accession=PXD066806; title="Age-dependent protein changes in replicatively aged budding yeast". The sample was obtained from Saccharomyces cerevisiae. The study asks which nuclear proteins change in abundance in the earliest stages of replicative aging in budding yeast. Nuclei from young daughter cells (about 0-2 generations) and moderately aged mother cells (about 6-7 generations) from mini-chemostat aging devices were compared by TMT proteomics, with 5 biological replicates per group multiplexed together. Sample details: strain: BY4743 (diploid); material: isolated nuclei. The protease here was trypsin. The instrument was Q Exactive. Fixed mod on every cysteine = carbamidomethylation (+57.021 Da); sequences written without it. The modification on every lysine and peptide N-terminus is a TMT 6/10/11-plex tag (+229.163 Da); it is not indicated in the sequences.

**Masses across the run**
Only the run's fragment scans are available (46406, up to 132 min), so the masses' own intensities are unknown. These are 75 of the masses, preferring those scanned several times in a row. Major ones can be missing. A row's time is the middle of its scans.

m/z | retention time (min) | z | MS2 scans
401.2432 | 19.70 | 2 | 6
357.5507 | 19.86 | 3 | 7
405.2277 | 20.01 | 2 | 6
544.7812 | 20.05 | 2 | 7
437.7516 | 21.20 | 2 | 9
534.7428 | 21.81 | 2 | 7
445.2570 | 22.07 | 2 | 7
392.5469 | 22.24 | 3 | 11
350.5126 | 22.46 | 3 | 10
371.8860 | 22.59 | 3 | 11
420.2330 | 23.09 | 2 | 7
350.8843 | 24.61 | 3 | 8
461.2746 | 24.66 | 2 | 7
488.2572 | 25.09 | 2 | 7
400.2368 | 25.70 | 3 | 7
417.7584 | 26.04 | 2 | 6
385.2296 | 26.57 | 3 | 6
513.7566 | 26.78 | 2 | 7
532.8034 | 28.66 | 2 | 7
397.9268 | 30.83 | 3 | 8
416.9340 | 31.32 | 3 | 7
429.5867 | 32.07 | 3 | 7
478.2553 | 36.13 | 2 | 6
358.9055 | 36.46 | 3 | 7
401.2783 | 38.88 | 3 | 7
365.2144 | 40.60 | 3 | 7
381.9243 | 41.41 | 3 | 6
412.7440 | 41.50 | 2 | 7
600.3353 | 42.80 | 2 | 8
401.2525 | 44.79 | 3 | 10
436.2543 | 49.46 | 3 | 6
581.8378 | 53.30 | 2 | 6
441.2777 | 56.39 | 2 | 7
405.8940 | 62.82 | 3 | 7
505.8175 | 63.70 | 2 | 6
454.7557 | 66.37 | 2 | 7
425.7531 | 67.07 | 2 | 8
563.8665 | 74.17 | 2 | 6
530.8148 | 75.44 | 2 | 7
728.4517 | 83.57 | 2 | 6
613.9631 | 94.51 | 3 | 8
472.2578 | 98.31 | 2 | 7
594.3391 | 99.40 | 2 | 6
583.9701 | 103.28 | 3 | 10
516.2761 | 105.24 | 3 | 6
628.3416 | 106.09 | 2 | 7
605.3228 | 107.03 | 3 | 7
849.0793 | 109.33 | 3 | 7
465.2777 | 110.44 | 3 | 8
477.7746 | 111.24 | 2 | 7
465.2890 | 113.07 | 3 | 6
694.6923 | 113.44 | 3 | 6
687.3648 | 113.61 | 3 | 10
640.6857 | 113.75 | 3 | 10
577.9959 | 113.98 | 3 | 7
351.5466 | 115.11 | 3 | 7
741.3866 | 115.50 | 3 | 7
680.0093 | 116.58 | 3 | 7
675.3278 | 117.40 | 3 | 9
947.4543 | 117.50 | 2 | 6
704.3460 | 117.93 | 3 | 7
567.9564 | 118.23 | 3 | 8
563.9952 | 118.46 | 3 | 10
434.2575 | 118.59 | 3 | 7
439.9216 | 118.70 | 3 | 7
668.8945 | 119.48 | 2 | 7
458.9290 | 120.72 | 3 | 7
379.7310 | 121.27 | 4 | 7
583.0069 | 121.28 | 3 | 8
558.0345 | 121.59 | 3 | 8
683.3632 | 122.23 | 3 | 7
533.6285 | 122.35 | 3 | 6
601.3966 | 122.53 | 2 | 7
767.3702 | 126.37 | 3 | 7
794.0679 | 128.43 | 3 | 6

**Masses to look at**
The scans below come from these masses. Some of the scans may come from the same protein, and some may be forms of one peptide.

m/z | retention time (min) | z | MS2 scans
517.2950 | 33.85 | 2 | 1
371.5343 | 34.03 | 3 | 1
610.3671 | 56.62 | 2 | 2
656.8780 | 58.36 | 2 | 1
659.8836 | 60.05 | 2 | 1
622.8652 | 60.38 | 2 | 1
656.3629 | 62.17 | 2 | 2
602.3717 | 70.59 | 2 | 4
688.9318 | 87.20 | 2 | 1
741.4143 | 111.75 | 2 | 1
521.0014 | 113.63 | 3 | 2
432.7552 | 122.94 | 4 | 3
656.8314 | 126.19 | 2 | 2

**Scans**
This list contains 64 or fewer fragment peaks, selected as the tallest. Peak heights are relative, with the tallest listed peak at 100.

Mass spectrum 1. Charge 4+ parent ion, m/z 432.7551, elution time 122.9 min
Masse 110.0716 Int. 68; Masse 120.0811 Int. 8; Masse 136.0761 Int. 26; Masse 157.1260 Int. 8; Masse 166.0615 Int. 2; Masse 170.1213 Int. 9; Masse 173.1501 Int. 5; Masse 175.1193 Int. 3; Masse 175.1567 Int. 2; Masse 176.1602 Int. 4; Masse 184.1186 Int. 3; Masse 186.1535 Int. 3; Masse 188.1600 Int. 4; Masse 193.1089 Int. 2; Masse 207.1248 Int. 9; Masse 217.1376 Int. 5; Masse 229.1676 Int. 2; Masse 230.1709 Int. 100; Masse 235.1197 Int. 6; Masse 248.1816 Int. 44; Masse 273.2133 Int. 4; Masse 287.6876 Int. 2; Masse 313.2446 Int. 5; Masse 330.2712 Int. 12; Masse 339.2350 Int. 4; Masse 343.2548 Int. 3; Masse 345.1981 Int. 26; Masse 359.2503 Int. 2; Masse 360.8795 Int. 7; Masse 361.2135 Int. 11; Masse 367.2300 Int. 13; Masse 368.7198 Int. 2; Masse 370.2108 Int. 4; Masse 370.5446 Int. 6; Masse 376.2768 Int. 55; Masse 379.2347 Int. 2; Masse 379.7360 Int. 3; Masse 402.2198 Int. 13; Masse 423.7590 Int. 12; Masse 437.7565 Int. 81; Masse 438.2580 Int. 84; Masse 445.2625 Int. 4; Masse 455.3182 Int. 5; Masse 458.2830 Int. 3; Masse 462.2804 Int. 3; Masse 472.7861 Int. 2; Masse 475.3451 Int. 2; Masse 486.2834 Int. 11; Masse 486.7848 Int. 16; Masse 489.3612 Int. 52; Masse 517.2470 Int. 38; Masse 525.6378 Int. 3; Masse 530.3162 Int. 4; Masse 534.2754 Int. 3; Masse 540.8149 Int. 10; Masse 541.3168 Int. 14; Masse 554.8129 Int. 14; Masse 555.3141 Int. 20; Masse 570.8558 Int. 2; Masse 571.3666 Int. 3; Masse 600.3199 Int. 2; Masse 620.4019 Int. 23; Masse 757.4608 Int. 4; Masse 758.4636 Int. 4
Best hit: N[Deamidated]GDKPHMLK (99%)
Identified fragments: 230.1709 [tag ion], 438.2580 [b4++ iso1], 437.7565 [b4++], 110.0716 [imm. H], 376.2768 [y1+], 489.3612 [y2+], 517.2470 [b3+], 345.1981 [b1+], 620.4019 [y3+], 554.8129 [b6++], 402.2198 [b2+], 486.2834 [b5++], 207.1248 [int PH-CO], 235.1197 [int PH], 370.5446 [b6+++ iso1], 455.3182 [int KP], 370.2108 [b6+++], 530.3162 [int GDK], 757.4608 [y4+], 379.2347 [y4++], 359.2503 [y1-NH3+]

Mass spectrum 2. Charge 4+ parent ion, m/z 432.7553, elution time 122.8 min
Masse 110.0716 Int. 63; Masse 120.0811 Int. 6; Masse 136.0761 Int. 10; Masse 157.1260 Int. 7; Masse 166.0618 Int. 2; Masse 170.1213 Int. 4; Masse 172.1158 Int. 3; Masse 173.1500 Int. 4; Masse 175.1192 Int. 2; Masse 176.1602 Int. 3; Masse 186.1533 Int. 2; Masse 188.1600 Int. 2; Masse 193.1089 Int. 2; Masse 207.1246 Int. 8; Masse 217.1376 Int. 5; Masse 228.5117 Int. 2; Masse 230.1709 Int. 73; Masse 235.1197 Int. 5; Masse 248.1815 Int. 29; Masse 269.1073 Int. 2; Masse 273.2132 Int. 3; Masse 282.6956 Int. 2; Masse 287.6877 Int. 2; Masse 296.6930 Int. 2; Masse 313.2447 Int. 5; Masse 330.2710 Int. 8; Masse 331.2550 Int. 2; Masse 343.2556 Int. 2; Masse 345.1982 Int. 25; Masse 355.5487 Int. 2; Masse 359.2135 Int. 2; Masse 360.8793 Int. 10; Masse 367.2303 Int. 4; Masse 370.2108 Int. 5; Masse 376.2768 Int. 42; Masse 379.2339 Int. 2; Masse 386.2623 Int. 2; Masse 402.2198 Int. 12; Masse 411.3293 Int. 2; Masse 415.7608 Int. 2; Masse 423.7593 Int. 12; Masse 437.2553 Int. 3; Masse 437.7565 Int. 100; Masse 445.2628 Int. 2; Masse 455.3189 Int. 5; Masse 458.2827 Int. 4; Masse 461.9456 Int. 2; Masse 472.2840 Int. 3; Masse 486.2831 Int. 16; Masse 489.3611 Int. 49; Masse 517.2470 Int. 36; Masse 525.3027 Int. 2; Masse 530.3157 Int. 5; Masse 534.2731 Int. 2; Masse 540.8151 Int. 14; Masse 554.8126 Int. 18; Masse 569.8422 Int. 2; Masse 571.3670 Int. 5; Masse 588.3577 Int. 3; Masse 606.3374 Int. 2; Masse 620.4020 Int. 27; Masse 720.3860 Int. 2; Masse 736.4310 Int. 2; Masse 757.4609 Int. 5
Same precursor as scan 1 and at about the same time. Shared peaks include scan 1's b5++, b6++, b6+++, y1+, y2+, y3+, y4+ and y4++.
Best hit: N[Deamidated]GDKPHMLK (99%)
Identified fragments: 437.7565 [b4++], 230.1709 [tag ion], 110.0716 [imm. H], 489.3611 [y2+], 376.2768 [y1+], 517.2470 [b3+], 620.4020 [y3+], 345.1982 [b1+], 554.8126 [b6++], 486.2831 [b5++], 402.2198 [b2+], 207.1246 [int PH-CO], 370.2108 [b6+++], 757.4609 [y4+], 455.3189 [int KP], 530.3157 [int GDK], 235.1197 [int PH], 379.2339 [y4++], 461.9456 [y8+++], 269.1073 [int HM]

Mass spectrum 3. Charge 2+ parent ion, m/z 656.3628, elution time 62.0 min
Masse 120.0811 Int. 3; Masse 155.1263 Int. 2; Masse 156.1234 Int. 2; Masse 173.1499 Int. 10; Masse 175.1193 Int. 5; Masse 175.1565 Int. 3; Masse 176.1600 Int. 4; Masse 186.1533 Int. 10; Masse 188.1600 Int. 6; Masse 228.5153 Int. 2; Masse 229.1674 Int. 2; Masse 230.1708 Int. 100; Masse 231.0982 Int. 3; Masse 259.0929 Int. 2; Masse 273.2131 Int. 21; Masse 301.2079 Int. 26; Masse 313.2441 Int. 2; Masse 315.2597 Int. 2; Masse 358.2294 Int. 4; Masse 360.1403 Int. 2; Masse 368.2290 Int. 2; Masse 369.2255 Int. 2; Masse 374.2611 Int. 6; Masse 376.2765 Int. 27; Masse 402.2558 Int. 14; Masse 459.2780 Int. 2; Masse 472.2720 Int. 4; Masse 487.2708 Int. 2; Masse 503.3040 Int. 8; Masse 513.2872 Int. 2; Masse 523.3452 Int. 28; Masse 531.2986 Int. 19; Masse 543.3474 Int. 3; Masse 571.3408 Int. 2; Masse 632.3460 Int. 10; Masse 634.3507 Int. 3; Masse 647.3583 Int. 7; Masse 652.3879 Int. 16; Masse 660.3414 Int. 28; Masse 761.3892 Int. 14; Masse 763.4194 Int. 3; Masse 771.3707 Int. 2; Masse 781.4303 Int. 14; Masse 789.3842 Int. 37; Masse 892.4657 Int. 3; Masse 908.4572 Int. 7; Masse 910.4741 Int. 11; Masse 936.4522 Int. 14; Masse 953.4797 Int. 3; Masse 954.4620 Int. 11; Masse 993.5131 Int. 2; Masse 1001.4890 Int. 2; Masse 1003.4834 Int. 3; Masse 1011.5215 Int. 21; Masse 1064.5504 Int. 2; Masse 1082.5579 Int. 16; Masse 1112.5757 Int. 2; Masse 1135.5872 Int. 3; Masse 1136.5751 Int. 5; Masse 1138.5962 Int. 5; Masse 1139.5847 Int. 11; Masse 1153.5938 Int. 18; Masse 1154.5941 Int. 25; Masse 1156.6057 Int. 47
Best hit: ATEEEFK (99%)
Identified fragments: 230.1708 [tag ion], 789.3842 [b5+], 523.3452 [y2+], 660.3414 [b4+], 376.2765 [y1+], 301.2079 [b1+], 273.2131 [a1+], 1011.5215 [y6+], 531.2986 [b3+], 652.3879 [y3+], 402.2558 [b2+], 781.4303 [y4+], 936.4522 [b6+], 761.3892 [a5+], 910.4741 [y5+], 632.3460 [a4+], 503.3040 [a3+], 908.4572 [a6+], 647.3583 [p-H2O++], 374.2611 [a2+], 120.0811 [imm. F], 763.4194 [y4-H2O+], 231.0982 [int TE], 892.4657 [y5-H2O+], 993.5131 [y6-H2O+], 259.0929 [int EE], 360.1403 [int TEE], 513.2872 [b3-H2O+], 771.3707 [b5-H2O+]

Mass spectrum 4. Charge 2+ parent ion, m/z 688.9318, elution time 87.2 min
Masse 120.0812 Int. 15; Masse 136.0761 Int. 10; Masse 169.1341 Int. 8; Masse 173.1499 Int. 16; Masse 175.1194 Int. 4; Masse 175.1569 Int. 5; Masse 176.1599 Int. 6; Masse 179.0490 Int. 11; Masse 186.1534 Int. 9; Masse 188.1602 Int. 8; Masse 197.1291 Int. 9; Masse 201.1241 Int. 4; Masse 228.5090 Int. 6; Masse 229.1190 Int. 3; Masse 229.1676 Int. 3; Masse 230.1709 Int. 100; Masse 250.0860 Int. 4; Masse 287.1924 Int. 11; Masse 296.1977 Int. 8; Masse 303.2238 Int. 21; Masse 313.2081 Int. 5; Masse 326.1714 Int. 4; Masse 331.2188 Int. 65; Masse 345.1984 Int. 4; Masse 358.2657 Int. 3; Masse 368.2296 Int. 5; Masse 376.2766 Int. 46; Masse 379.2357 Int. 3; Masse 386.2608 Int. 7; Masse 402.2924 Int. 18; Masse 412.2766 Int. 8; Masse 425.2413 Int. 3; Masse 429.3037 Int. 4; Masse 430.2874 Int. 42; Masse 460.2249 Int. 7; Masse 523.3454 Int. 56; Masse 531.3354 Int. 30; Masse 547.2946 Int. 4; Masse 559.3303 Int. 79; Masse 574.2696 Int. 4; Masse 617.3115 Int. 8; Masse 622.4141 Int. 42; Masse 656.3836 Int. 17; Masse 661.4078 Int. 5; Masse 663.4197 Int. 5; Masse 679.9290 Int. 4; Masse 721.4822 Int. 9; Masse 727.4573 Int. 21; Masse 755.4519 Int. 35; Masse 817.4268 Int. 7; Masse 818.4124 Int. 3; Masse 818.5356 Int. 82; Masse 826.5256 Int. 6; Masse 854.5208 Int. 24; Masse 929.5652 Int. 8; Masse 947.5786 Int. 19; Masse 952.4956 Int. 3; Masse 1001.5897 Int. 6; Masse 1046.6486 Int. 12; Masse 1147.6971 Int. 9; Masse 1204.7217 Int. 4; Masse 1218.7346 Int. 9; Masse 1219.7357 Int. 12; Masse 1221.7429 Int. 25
Best hit: TVEPVVFK (99%)
Identified fragments: 230.1709 [tag ion], 818.5356 [y5+], 559.3303 [b3+], 331.2188 [b1+], 523.3454 [y2+], 376.2766 [y1+], 430.2874 [b2+], 622.4141 [y3+], 755.4519 [b5+], 531.3354 [a3+], 854.5208 [b6+], 727.4573 [a5+], 303.2238 [a1+], 947.5786 [y6+], 402.2924 [a2+], 656.3836 [b4+], 120.0812 [imm. F], 1046.6486 [y7+], 197.1291 [int PV], 721.4822 [y4+], 412.2766 [b2-H2O+], 169.1341 [int PV-CO], 929.5652 [y6-H2O+], 296.1977 [int PVV], 1001.5897 [b7+], 826.5256 [a6+], 679.9290 [p-H2O++], 201.1241 [int VE-CO], 326.1714 [int VEP], 425.2413 [int VEPV], 358.2657 [y1-H2O+], 229.1190 [int VE]

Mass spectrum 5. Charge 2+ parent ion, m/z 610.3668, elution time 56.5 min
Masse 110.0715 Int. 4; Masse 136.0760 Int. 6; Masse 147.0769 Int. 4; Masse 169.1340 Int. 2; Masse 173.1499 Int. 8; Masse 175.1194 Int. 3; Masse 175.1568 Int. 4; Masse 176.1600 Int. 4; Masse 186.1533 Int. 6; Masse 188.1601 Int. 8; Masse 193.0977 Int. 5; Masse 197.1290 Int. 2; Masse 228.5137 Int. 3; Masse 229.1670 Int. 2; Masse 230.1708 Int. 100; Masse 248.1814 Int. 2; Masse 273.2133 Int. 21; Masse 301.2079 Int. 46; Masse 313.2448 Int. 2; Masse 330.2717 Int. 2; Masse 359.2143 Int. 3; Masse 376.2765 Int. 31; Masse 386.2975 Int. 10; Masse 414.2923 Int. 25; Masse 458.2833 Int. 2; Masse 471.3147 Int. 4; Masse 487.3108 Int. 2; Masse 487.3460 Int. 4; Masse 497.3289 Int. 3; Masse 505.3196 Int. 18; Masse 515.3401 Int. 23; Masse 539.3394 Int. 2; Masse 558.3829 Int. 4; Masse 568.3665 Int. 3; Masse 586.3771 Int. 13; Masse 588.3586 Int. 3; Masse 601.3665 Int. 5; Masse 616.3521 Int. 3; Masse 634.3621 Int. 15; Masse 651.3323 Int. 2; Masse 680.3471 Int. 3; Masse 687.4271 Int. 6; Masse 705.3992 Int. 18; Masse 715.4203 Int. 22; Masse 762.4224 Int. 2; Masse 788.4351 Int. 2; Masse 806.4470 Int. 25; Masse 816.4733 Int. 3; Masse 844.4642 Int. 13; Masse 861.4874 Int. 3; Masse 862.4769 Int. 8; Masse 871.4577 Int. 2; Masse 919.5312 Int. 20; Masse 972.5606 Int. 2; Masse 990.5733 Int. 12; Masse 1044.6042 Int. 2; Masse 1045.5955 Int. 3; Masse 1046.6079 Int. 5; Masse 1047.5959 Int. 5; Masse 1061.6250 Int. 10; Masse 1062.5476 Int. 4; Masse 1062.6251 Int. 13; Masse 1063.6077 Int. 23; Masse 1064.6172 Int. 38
Best hit: ALTAEEK (99%)
Identified fragments: 230.1708 [tag ion], 301.2079 [b1+], 376.2765 [y1+], 806.4470 [y5+], 414.2923 [b2+], 515.3401 [b3+], 715.4203 [b5+], 273.2133 [a1+], 919.5312 [y6+], 705.3992 [y4+], 505.3196 [y2+], 634.3621 [y3+], 586.3771 [b4+], 844.4642 [b6+], 386.2975 [a2+], 687.4271 [a5+], 601.3665 [p-H2O++], 487.3460 [a3+], 558.3829 [a4+], 816.4733 [a6+], 568.3665 [b4-H2O+], 616.3521 [y3-H2O+], 497.3289 [b3-H2O+], 487.3108 [y2-H2O+], 788.4351 [y5-H2O+]

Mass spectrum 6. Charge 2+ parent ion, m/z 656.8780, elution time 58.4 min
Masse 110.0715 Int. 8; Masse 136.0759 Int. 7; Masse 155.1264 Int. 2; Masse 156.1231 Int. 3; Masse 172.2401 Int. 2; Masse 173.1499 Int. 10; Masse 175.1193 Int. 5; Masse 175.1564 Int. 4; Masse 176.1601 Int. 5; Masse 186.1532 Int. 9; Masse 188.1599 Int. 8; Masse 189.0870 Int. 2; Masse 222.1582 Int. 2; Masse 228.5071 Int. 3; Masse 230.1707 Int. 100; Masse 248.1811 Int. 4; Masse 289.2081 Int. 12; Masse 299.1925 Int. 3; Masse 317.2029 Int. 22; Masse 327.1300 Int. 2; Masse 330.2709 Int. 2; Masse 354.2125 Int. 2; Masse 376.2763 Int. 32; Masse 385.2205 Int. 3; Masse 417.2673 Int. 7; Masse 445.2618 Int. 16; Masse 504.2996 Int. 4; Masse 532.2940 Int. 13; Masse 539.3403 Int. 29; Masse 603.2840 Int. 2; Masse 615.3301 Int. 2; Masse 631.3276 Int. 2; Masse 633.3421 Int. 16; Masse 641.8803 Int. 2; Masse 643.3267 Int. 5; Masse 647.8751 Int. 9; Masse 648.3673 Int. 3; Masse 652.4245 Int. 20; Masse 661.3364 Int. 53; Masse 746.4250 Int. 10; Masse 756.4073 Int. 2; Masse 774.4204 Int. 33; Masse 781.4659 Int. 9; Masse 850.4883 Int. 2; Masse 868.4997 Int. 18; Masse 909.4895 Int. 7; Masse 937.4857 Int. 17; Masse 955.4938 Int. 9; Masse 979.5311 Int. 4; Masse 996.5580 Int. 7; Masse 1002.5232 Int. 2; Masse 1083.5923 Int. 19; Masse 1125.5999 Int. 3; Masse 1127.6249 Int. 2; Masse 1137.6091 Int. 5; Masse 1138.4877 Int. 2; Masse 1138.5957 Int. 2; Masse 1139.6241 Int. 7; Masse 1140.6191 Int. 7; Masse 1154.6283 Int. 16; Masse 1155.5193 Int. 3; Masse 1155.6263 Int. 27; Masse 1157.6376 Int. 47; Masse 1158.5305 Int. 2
Best hit: SQSELYK (99%)
Identified fragments: 230.1707 [tag ion], 661.3364 [b4+], 774.4204 [b5+], 376.2763 [y1+], 539.3403 [y2+], 317.2029 [b1+], 652.4245 [y3+], 868.4997 [y5+], 937.4857 [b6+], 445.2618 [b2+], 633.3421 [a4+], 532.2940 [b3+], 289.2081 [a1+], 746.4250 [a5+], 781.4659 [y4+], 647.8751 [p-H2O++], 417.2673 [a2+], 996.5580 [y6+], 136.0759 [imm. Y], 909.4895 [a6+], 643.3267 [b4-H2O+], 504.2996 [a3+], 979.5311 [y6-NH3+], 648.3673 [p-NH3++], 756.4073 [b5-H2O+], 850.4883 [y5-H2O+]

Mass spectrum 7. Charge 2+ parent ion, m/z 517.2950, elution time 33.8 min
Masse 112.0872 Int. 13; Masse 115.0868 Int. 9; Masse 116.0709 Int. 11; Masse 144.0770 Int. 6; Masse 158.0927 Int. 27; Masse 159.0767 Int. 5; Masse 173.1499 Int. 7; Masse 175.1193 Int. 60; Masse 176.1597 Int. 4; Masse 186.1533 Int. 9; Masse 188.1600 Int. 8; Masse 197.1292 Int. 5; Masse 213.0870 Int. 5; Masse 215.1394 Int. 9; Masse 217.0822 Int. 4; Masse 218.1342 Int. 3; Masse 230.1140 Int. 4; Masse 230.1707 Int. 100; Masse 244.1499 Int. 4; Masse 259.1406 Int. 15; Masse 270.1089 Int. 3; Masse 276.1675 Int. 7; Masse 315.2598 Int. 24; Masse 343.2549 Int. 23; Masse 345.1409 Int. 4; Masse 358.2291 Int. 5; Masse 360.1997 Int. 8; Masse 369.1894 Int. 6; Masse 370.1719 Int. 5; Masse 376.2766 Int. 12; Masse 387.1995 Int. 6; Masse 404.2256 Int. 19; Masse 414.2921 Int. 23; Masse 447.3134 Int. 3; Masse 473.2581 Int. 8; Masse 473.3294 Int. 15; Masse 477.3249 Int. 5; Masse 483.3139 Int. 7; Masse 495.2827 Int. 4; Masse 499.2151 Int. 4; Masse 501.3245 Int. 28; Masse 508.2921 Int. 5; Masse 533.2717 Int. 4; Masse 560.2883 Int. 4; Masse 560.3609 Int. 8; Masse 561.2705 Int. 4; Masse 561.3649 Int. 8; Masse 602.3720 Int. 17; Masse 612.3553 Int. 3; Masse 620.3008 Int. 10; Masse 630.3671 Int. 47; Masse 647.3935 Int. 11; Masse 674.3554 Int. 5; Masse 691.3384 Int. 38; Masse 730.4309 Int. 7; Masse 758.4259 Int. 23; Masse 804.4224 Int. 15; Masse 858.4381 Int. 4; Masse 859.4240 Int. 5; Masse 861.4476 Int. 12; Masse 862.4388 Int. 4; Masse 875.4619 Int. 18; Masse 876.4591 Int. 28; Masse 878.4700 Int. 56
Best hit: IASEQTR (99%)
Identified fragments: 230.1707 [tag ion], 175.1193 [y1+], 630.3671 [b4+], 691.3384 [y6+], 501.3245 [b3+], 158.0927 [y1-NH3+], 315.2598 [a1+], 758.4259 [b5+], 343.2549 [b1+], 414.2921 [b2+], 404.2256 [y3+], 602.3720 [a4+], 259.1406 [y2-NH3+], 473.3294 [a3+], 112.0872 [imm. R-NH3], 620.3008 [y5+], 730.4309 [a5+], 483.3139 [b3-H2O+], 276.1675 [y2+], 387.1995 [y3-NH3+], 508.2921 [p-H2O++], 159.0767 [int AS], 533.2717 [y4+], 230.1140 [int QT], 217.0822 [int SE], 345.1409 [int SEQ], 612.3553 [b4-H2O+]

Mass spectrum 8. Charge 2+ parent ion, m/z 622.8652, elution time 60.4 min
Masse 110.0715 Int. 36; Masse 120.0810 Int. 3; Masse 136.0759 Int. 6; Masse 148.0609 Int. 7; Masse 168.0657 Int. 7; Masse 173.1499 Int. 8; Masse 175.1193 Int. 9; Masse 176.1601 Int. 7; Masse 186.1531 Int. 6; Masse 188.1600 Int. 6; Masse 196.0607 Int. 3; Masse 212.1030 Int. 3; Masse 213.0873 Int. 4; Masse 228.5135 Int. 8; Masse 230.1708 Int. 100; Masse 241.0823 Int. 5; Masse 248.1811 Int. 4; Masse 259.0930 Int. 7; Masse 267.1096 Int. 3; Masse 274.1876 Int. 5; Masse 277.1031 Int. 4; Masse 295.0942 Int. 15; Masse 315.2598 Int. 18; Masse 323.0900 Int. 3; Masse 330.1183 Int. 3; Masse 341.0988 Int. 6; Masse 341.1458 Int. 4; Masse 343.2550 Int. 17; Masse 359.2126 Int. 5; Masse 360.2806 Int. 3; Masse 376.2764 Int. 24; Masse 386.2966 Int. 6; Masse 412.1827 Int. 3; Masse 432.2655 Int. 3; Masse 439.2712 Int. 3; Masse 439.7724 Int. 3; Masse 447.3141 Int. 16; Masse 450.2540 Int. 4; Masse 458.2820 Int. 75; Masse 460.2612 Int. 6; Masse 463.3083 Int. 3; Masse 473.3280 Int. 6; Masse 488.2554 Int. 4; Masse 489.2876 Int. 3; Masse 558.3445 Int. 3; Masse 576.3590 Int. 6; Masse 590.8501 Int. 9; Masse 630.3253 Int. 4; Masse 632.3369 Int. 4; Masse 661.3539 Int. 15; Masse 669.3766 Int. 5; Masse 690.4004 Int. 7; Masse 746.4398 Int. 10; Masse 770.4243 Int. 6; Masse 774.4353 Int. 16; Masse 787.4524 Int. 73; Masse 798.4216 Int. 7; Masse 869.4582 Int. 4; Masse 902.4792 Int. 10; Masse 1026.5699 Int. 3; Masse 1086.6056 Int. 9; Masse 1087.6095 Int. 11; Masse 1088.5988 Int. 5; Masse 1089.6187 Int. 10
Best hit: IDPNEAK (99%)
Identified fragments: 230.1708 [tag ion], 458.2820 [b2+], 787.4524 [y5+], 376.2764 [y1+], 315.2598 [a1+], 343.2550 [b1+], 447.3141 [y2+], 902.4792 [y6+], 690.4004 [y4+], 798.4216 [b5+], 576.3590 [y3+], 770.4243 [y5-NH3+], 669.3766 [b4+], 341.1458 [int PNE], 869.4582 [b6+], 412.1827 [int PNEA], 558.3445 [y3-H2O+]

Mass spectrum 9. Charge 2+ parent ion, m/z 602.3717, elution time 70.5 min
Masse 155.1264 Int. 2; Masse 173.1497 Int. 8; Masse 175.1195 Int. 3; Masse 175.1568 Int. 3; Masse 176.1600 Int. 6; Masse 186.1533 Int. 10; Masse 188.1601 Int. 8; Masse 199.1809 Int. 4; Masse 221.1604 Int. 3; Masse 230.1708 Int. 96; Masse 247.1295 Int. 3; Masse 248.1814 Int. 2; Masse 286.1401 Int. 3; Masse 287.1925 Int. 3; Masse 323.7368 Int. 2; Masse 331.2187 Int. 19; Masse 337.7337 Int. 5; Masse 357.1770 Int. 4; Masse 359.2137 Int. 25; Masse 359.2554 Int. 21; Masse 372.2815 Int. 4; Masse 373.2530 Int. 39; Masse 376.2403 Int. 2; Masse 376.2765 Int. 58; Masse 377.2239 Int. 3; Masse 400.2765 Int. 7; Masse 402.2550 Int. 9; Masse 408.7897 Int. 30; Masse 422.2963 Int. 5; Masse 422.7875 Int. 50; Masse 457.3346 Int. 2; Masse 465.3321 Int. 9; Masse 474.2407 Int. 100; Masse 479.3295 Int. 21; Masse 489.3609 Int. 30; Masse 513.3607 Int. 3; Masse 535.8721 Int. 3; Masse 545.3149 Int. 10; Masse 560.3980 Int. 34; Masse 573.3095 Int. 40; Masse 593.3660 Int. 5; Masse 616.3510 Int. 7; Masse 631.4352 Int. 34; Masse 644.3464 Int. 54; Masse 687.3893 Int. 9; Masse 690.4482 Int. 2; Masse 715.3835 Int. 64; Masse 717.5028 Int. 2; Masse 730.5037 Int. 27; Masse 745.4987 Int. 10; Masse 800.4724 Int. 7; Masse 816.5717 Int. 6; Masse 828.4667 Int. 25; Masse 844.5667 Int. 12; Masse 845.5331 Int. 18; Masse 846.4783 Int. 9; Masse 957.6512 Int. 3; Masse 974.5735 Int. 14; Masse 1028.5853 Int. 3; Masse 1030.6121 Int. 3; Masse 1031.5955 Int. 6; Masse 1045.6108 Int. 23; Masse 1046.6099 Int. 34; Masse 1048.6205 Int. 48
Best hit: EDVAALK (99%)
Identified fragments: 474.2407 [b2+], 230.1708 [tag ion], 715.3835 [b5+], 376.2765 [y1+], 644.3464 [b4+], 573.3095 [b3+], 560.3980 [y3+], 631.4352 [y4+], 489.3609 [y2+], 730.5037 [y5+], 359.2137 [b1+], 828.4667 [b6+], 331.2187 [a1+], 845.5331 [y6+], 545.3149 [a3+], 687.3893 [a5+], 616.3510 [a4+], 800.4724 [a6+], 593.3660 [p-H2O++], 357.1770 [int DVAA], 286.1401 [int DVA]

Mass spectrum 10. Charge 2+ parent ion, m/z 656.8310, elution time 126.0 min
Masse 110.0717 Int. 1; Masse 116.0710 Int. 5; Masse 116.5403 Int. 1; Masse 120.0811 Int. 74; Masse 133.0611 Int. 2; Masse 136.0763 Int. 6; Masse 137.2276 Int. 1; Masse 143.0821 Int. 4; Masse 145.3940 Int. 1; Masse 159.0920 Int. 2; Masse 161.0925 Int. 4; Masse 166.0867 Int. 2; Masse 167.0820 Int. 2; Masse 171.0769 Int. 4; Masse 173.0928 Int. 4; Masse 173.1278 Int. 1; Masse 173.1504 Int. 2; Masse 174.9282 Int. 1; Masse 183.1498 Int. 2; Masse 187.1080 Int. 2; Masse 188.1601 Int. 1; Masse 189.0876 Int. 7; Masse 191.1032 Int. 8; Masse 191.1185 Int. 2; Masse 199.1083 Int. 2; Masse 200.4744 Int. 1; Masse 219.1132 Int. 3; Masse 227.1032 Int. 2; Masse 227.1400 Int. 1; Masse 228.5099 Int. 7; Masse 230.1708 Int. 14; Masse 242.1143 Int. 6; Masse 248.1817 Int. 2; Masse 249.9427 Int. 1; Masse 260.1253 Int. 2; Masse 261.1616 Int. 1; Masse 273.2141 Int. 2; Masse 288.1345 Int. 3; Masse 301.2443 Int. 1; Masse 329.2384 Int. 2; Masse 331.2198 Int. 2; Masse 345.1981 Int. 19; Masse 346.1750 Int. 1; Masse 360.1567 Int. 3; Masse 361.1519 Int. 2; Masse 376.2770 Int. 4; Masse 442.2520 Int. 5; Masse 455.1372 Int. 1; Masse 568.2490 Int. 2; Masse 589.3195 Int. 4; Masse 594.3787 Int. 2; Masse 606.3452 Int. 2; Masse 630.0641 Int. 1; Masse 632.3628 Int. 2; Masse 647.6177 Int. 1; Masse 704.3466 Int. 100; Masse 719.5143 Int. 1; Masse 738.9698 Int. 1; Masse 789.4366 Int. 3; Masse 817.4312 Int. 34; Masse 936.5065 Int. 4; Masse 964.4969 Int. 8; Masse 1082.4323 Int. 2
Best hit: DPFDIFASTA (99%)
Identified fragments: 704.3466 [b4+], 120.0811 [imm. F], 817.4312 [b5+], 345.1981 [b1+], 230.1708 [tag ion], 964.4969 [b6+], 191.1032 [y2+], 189.0876 [int ST], 442.2520 [b2+], 173.0928 [y2-H2O+], 936.5065 [a6+], 171.0769 [int ST-H2O], 161.0925 [int ST-CO], 589.3195 [b3+], 789.4366 [a5+], 219.1132 [int FA], 360.1567 [int PFD], 191.1185 [int FA-CO], 260.1253 [y3-H2O+], 261.1616 [int IF]

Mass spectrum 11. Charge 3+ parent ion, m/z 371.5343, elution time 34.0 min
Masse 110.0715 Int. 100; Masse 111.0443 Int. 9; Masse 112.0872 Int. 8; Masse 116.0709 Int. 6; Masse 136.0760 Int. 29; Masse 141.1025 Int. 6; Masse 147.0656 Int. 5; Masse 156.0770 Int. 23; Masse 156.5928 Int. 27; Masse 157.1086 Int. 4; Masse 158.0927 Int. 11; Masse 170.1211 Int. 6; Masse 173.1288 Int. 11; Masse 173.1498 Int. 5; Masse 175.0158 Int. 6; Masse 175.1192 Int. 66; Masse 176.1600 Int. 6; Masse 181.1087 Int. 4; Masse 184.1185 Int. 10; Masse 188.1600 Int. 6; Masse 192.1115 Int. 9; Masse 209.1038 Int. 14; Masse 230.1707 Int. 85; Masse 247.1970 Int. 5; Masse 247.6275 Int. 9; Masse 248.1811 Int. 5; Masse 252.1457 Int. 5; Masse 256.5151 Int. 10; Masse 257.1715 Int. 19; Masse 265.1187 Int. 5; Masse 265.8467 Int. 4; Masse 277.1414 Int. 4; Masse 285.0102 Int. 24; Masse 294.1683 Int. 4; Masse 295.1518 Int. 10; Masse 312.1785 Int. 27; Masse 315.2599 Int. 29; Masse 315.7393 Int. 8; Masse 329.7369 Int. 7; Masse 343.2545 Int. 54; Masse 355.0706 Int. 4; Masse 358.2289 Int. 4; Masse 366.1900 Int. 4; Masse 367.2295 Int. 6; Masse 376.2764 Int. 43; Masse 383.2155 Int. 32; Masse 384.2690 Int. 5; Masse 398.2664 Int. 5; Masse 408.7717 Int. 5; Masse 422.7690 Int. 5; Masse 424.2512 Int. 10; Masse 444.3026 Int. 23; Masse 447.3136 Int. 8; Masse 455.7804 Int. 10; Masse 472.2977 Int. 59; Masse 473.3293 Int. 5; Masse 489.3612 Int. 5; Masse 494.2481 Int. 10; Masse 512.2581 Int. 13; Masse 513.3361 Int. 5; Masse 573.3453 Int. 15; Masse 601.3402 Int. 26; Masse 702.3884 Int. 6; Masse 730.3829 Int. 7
Best hit: LEEEAHR (99%)
Identified fragments: 110.0715 [imm. H], 230.1707 [tag ion], 175.1192 [y1+], 472.2977 [b2+], 343.2545 [b1+], 383.2155 [y3+], 315.2599 [a1+], 156.5928 [y2++], 312.1785 [y2+], 601.3402 [b3+], 444.3026 [a2+], 573.3453 [a3+], 209.1038 [int AH], 512.2581 [y4+], 158.0927 [y1-NH3+], 295.1518 [y2-NH3+], 494.2481 [y4-H2O+], 192.1115 [y3++], 247.6275 [y4-H2O++], 112.0872 [imm. R-NH3], 730.3829 [b4+], 702.3884 [a4+], 366.1900 [y3-NH3+], 157.1086 [y1-H2O+], 181.1087 [int AH-CO], 294.1683 [y2-H2O+]

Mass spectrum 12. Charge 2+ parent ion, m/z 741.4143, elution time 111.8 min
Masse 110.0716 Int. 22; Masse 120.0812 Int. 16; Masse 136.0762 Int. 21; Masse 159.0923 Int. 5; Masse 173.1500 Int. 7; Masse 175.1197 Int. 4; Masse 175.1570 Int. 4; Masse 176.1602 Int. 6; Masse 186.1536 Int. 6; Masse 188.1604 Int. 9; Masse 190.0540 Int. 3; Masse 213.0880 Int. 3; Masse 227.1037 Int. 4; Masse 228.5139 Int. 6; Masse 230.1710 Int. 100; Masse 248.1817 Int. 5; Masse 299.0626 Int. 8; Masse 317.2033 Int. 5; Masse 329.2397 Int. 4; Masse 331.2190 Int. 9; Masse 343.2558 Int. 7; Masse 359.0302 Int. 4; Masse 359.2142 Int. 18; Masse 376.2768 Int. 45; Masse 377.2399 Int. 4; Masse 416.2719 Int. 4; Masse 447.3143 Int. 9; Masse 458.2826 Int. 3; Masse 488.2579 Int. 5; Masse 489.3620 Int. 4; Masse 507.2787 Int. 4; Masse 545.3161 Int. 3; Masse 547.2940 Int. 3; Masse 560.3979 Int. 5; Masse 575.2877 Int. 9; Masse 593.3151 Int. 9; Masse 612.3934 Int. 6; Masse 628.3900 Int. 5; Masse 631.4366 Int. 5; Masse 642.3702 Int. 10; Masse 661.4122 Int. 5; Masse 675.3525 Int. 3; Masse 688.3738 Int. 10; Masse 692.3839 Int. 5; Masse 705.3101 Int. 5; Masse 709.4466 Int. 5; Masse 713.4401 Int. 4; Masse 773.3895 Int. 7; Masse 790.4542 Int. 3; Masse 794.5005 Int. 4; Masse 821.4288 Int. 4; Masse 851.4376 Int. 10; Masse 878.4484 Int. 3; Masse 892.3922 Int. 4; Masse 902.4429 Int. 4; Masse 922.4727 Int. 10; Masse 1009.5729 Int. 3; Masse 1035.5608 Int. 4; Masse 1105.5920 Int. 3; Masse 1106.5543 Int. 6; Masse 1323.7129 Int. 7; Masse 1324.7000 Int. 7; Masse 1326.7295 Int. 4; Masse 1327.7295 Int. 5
Best hit: FSEVEGLDK (99%)
Identified fragments: 230.1710 [tag ion], 376.2768 [y1+], 120.0812 [imm. F], 593.3151 [b3+], 1106.5543 [b8+], 661.4122 [y4+], 692.3839 [b4+], 377.2399 [b1+], 821.4288 [b5+], 878.4484 [b6+], 790.4542 [y5+], 1105.5920 [y8+]

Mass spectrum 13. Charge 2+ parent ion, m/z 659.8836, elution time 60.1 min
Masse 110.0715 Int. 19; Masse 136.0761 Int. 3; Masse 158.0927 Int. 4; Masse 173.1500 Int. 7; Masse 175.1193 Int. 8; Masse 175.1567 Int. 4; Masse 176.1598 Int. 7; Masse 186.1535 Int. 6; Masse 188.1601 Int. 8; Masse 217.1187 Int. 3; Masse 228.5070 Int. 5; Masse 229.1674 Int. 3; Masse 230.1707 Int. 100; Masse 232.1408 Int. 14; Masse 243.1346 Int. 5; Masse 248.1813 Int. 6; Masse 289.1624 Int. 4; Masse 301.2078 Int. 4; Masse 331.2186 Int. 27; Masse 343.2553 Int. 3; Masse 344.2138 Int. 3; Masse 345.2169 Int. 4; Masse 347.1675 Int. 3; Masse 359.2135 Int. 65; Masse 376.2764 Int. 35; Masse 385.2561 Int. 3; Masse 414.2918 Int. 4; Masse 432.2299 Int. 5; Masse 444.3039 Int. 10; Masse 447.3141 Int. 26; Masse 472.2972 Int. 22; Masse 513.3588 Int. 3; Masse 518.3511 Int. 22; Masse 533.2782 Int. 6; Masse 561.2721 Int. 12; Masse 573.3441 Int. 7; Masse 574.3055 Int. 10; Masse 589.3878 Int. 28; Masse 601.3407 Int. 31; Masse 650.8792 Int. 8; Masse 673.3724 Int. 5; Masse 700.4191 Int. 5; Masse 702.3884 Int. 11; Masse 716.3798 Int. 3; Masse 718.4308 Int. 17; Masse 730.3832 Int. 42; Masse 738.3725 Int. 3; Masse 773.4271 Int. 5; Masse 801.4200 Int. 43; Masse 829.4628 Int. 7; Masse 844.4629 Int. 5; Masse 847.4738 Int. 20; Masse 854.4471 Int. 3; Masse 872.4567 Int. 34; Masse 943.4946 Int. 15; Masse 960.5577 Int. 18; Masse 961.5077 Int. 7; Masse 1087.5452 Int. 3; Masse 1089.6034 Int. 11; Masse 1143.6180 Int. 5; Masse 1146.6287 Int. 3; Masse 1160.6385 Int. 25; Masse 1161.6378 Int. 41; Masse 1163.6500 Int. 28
Best hit: EIEEAAAK (99%)
Identified fragments: 230.1707 [tag ion], 359.2135 [b1+], 801.4200 [b5+], 730.3832 [b4+], 376.2764 [y1+], 872.4567 [b6+], 601.3407 [b3+], 589.3878 [y4+], 331.2186 [a1+], 447.3141 [y2+], 518.3511 [y3+], 472.2972 [b2+], 847.4738 [y6+], 960.5577 [y7+], 718.4308 [y5+], 943.4946 [b7+], 702.3884 [a4+], 444.3039 [a2+], 650.8792 [p-H2O++], 573.3441 [a3+], 829.4628 [y6-H2O+], 773.4271 [a5+], 844.4629 [a6+], 243.1346 [int IE], 700.4191 [y5-H2O+], 854.4471 [b6-H2O+]

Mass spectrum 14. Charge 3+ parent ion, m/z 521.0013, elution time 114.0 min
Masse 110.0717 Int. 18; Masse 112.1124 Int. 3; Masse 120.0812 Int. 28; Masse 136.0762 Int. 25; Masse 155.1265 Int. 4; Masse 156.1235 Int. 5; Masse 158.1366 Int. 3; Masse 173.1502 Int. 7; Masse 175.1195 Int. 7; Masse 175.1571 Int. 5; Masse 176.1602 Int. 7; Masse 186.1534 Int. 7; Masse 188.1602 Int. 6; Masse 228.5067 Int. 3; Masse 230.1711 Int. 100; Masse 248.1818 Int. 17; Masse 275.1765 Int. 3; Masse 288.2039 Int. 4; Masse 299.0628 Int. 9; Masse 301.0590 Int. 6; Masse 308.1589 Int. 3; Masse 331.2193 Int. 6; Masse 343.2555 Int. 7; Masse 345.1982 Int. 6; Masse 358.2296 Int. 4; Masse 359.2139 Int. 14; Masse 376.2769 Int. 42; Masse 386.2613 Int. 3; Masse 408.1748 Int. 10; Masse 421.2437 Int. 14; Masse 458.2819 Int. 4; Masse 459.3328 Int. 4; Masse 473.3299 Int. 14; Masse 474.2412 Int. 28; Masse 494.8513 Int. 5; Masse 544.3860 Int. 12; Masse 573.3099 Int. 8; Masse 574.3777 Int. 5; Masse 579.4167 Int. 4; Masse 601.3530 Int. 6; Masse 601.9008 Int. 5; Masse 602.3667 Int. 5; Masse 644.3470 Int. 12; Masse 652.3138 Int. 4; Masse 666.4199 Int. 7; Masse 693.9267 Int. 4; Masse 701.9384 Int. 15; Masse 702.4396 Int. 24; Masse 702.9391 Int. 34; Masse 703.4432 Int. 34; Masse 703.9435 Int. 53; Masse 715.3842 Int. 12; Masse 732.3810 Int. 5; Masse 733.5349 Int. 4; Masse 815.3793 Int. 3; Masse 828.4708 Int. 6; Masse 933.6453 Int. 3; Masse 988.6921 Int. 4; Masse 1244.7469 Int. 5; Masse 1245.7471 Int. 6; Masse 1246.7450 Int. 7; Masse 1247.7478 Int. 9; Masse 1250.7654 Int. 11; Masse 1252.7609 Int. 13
Relative to scan 9, the neutral mass is about 357.25 Da heavier. Shared peaks include scan 9's b1+, b2+, b3+, b4+, b5+, b6+ and y1+. Shifted by that mass: that scan's y4+ to 988.6921 (y5+ here).
Best hit: EDVAALKK (99%)
Identified fragments: 230.1711 [tag ion], 376.2769 [y1+], 474.2412 [b2+], 359.2139 [b1+], 644.3470 [b4+], 715.3842 [b5+], 544.3860 [y6++], 573.3099 [b3+], 331.2193 [a1+], 828.4708 [b6+], 494.8513 [y5++], 601.9008 [y7++], 459.3328 [y4++], 733.5349 [y2+], 988.6921 [y5+]

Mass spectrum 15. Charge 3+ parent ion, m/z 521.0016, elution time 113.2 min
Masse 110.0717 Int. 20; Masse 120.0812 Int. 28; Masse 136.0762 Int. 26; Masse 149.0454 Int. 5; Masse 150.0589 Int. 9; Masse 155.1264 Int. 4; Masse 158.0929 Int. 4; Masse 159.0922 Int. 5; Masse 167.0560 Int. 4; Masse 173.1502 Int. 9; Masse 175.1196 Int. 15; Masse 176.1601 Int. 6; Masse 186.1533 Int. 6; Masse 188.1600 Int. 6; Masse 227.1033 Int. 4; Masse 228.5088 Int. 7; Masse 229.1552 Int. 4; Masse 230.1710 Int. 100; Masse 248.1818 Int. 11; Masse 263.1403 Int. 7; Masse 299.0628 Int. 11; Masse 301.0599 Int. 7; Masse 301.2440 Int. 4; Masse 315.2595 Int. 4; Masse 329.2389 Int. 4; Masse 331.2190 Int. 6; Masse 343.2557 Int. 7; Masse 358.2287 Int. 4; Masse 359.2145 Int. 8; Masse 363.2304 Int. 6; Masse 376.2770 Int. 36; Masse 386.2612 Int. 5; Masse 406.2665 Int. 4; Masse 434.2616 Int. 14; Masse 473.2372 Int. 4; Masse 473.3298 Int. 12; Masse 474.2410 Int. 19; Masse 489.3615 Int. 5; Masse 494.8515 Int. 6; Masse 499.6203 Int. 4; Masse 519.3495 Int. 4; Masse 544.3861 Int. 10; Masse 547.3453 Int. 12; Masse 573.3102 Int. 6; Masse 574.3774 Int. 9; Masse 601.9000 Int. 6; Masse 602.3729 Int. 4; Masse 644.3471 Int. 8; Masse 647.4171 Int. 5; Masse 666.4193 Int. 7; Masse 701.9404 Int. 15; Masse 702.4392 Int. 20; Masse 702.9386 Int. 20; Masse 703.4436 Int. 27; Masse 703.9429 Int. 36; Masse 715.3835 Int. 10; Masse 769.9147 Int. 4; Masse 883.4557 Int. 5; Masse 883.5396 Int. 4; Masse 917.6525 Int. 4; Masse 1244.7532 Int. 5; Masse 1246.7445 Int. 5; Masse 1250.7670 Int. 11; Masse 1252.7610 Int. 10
The same precursor as scan 14. Recurring here: scan 14's b2+, b3+, b4+, b5+, y1+, y5++, y6++ and y7++.
Best hit: EDVAALKK (98%)
Identified fragments: 230.1710 [tag ion], 376.2770 [y1+], 474.2410 [b2+], 544.3861 [y6++], 715.3835 [b5+], 359.2145 [b1+], 644.3471 [b4+], 331.2190 [a1+], 601.9000 [y7++], 573.3102 [b3+], 494.8515 [y5++], 917.6525 [y4+]

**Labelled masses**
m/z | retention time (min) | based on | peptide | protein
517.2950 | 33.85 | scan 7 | IASEQTR | RPG1
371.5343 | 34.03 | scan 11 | LEEEAHR | RPG1
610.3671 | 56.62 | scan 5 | ALTAEEK | NHP6B
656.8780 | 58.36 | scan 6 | SQSELYK | RPG1
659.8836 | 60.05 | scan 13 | EIEEAAAK | RPG1
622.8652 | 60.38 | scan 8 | IDPNEAK | RPG1
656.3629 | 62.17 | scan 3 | ATEEEFK | RPG1
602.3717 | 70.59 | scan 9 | EDVAALK | RPL6A
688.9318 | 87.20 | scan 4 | TVEPVVFK | RPG1
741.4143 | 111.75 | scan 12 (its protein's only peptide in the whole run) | FSEVEGLDK | UBA1 (rests on one peptide)
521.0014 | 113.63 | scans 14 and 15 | EDVAALKK | RPL6A
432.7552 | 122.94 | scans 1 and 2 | N[Deamidated]GDKPHMLK | RPL6A
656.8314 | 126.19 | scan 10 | DPFDIFASTA | RPG1

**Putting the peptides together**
- Scans 1, 2, 9, 14 and 15: 3 peptides of Large ribosomal subunit protein eL6A (RPL6A, Q02326). These scans cover residues 13-20 and 167-175 of its 176 residues.
- Scans 3, 4, 6, 7, 8, 10, 11 and 13: 8 peptides of Eukaryotic translation initiation factor 3 subunit A (RPG1, P38249). These scans cover residues 47-54, 104-110, 316-322, 444-450, 494-503, 645-651, 684-690 and 859-866 of its 964 residues.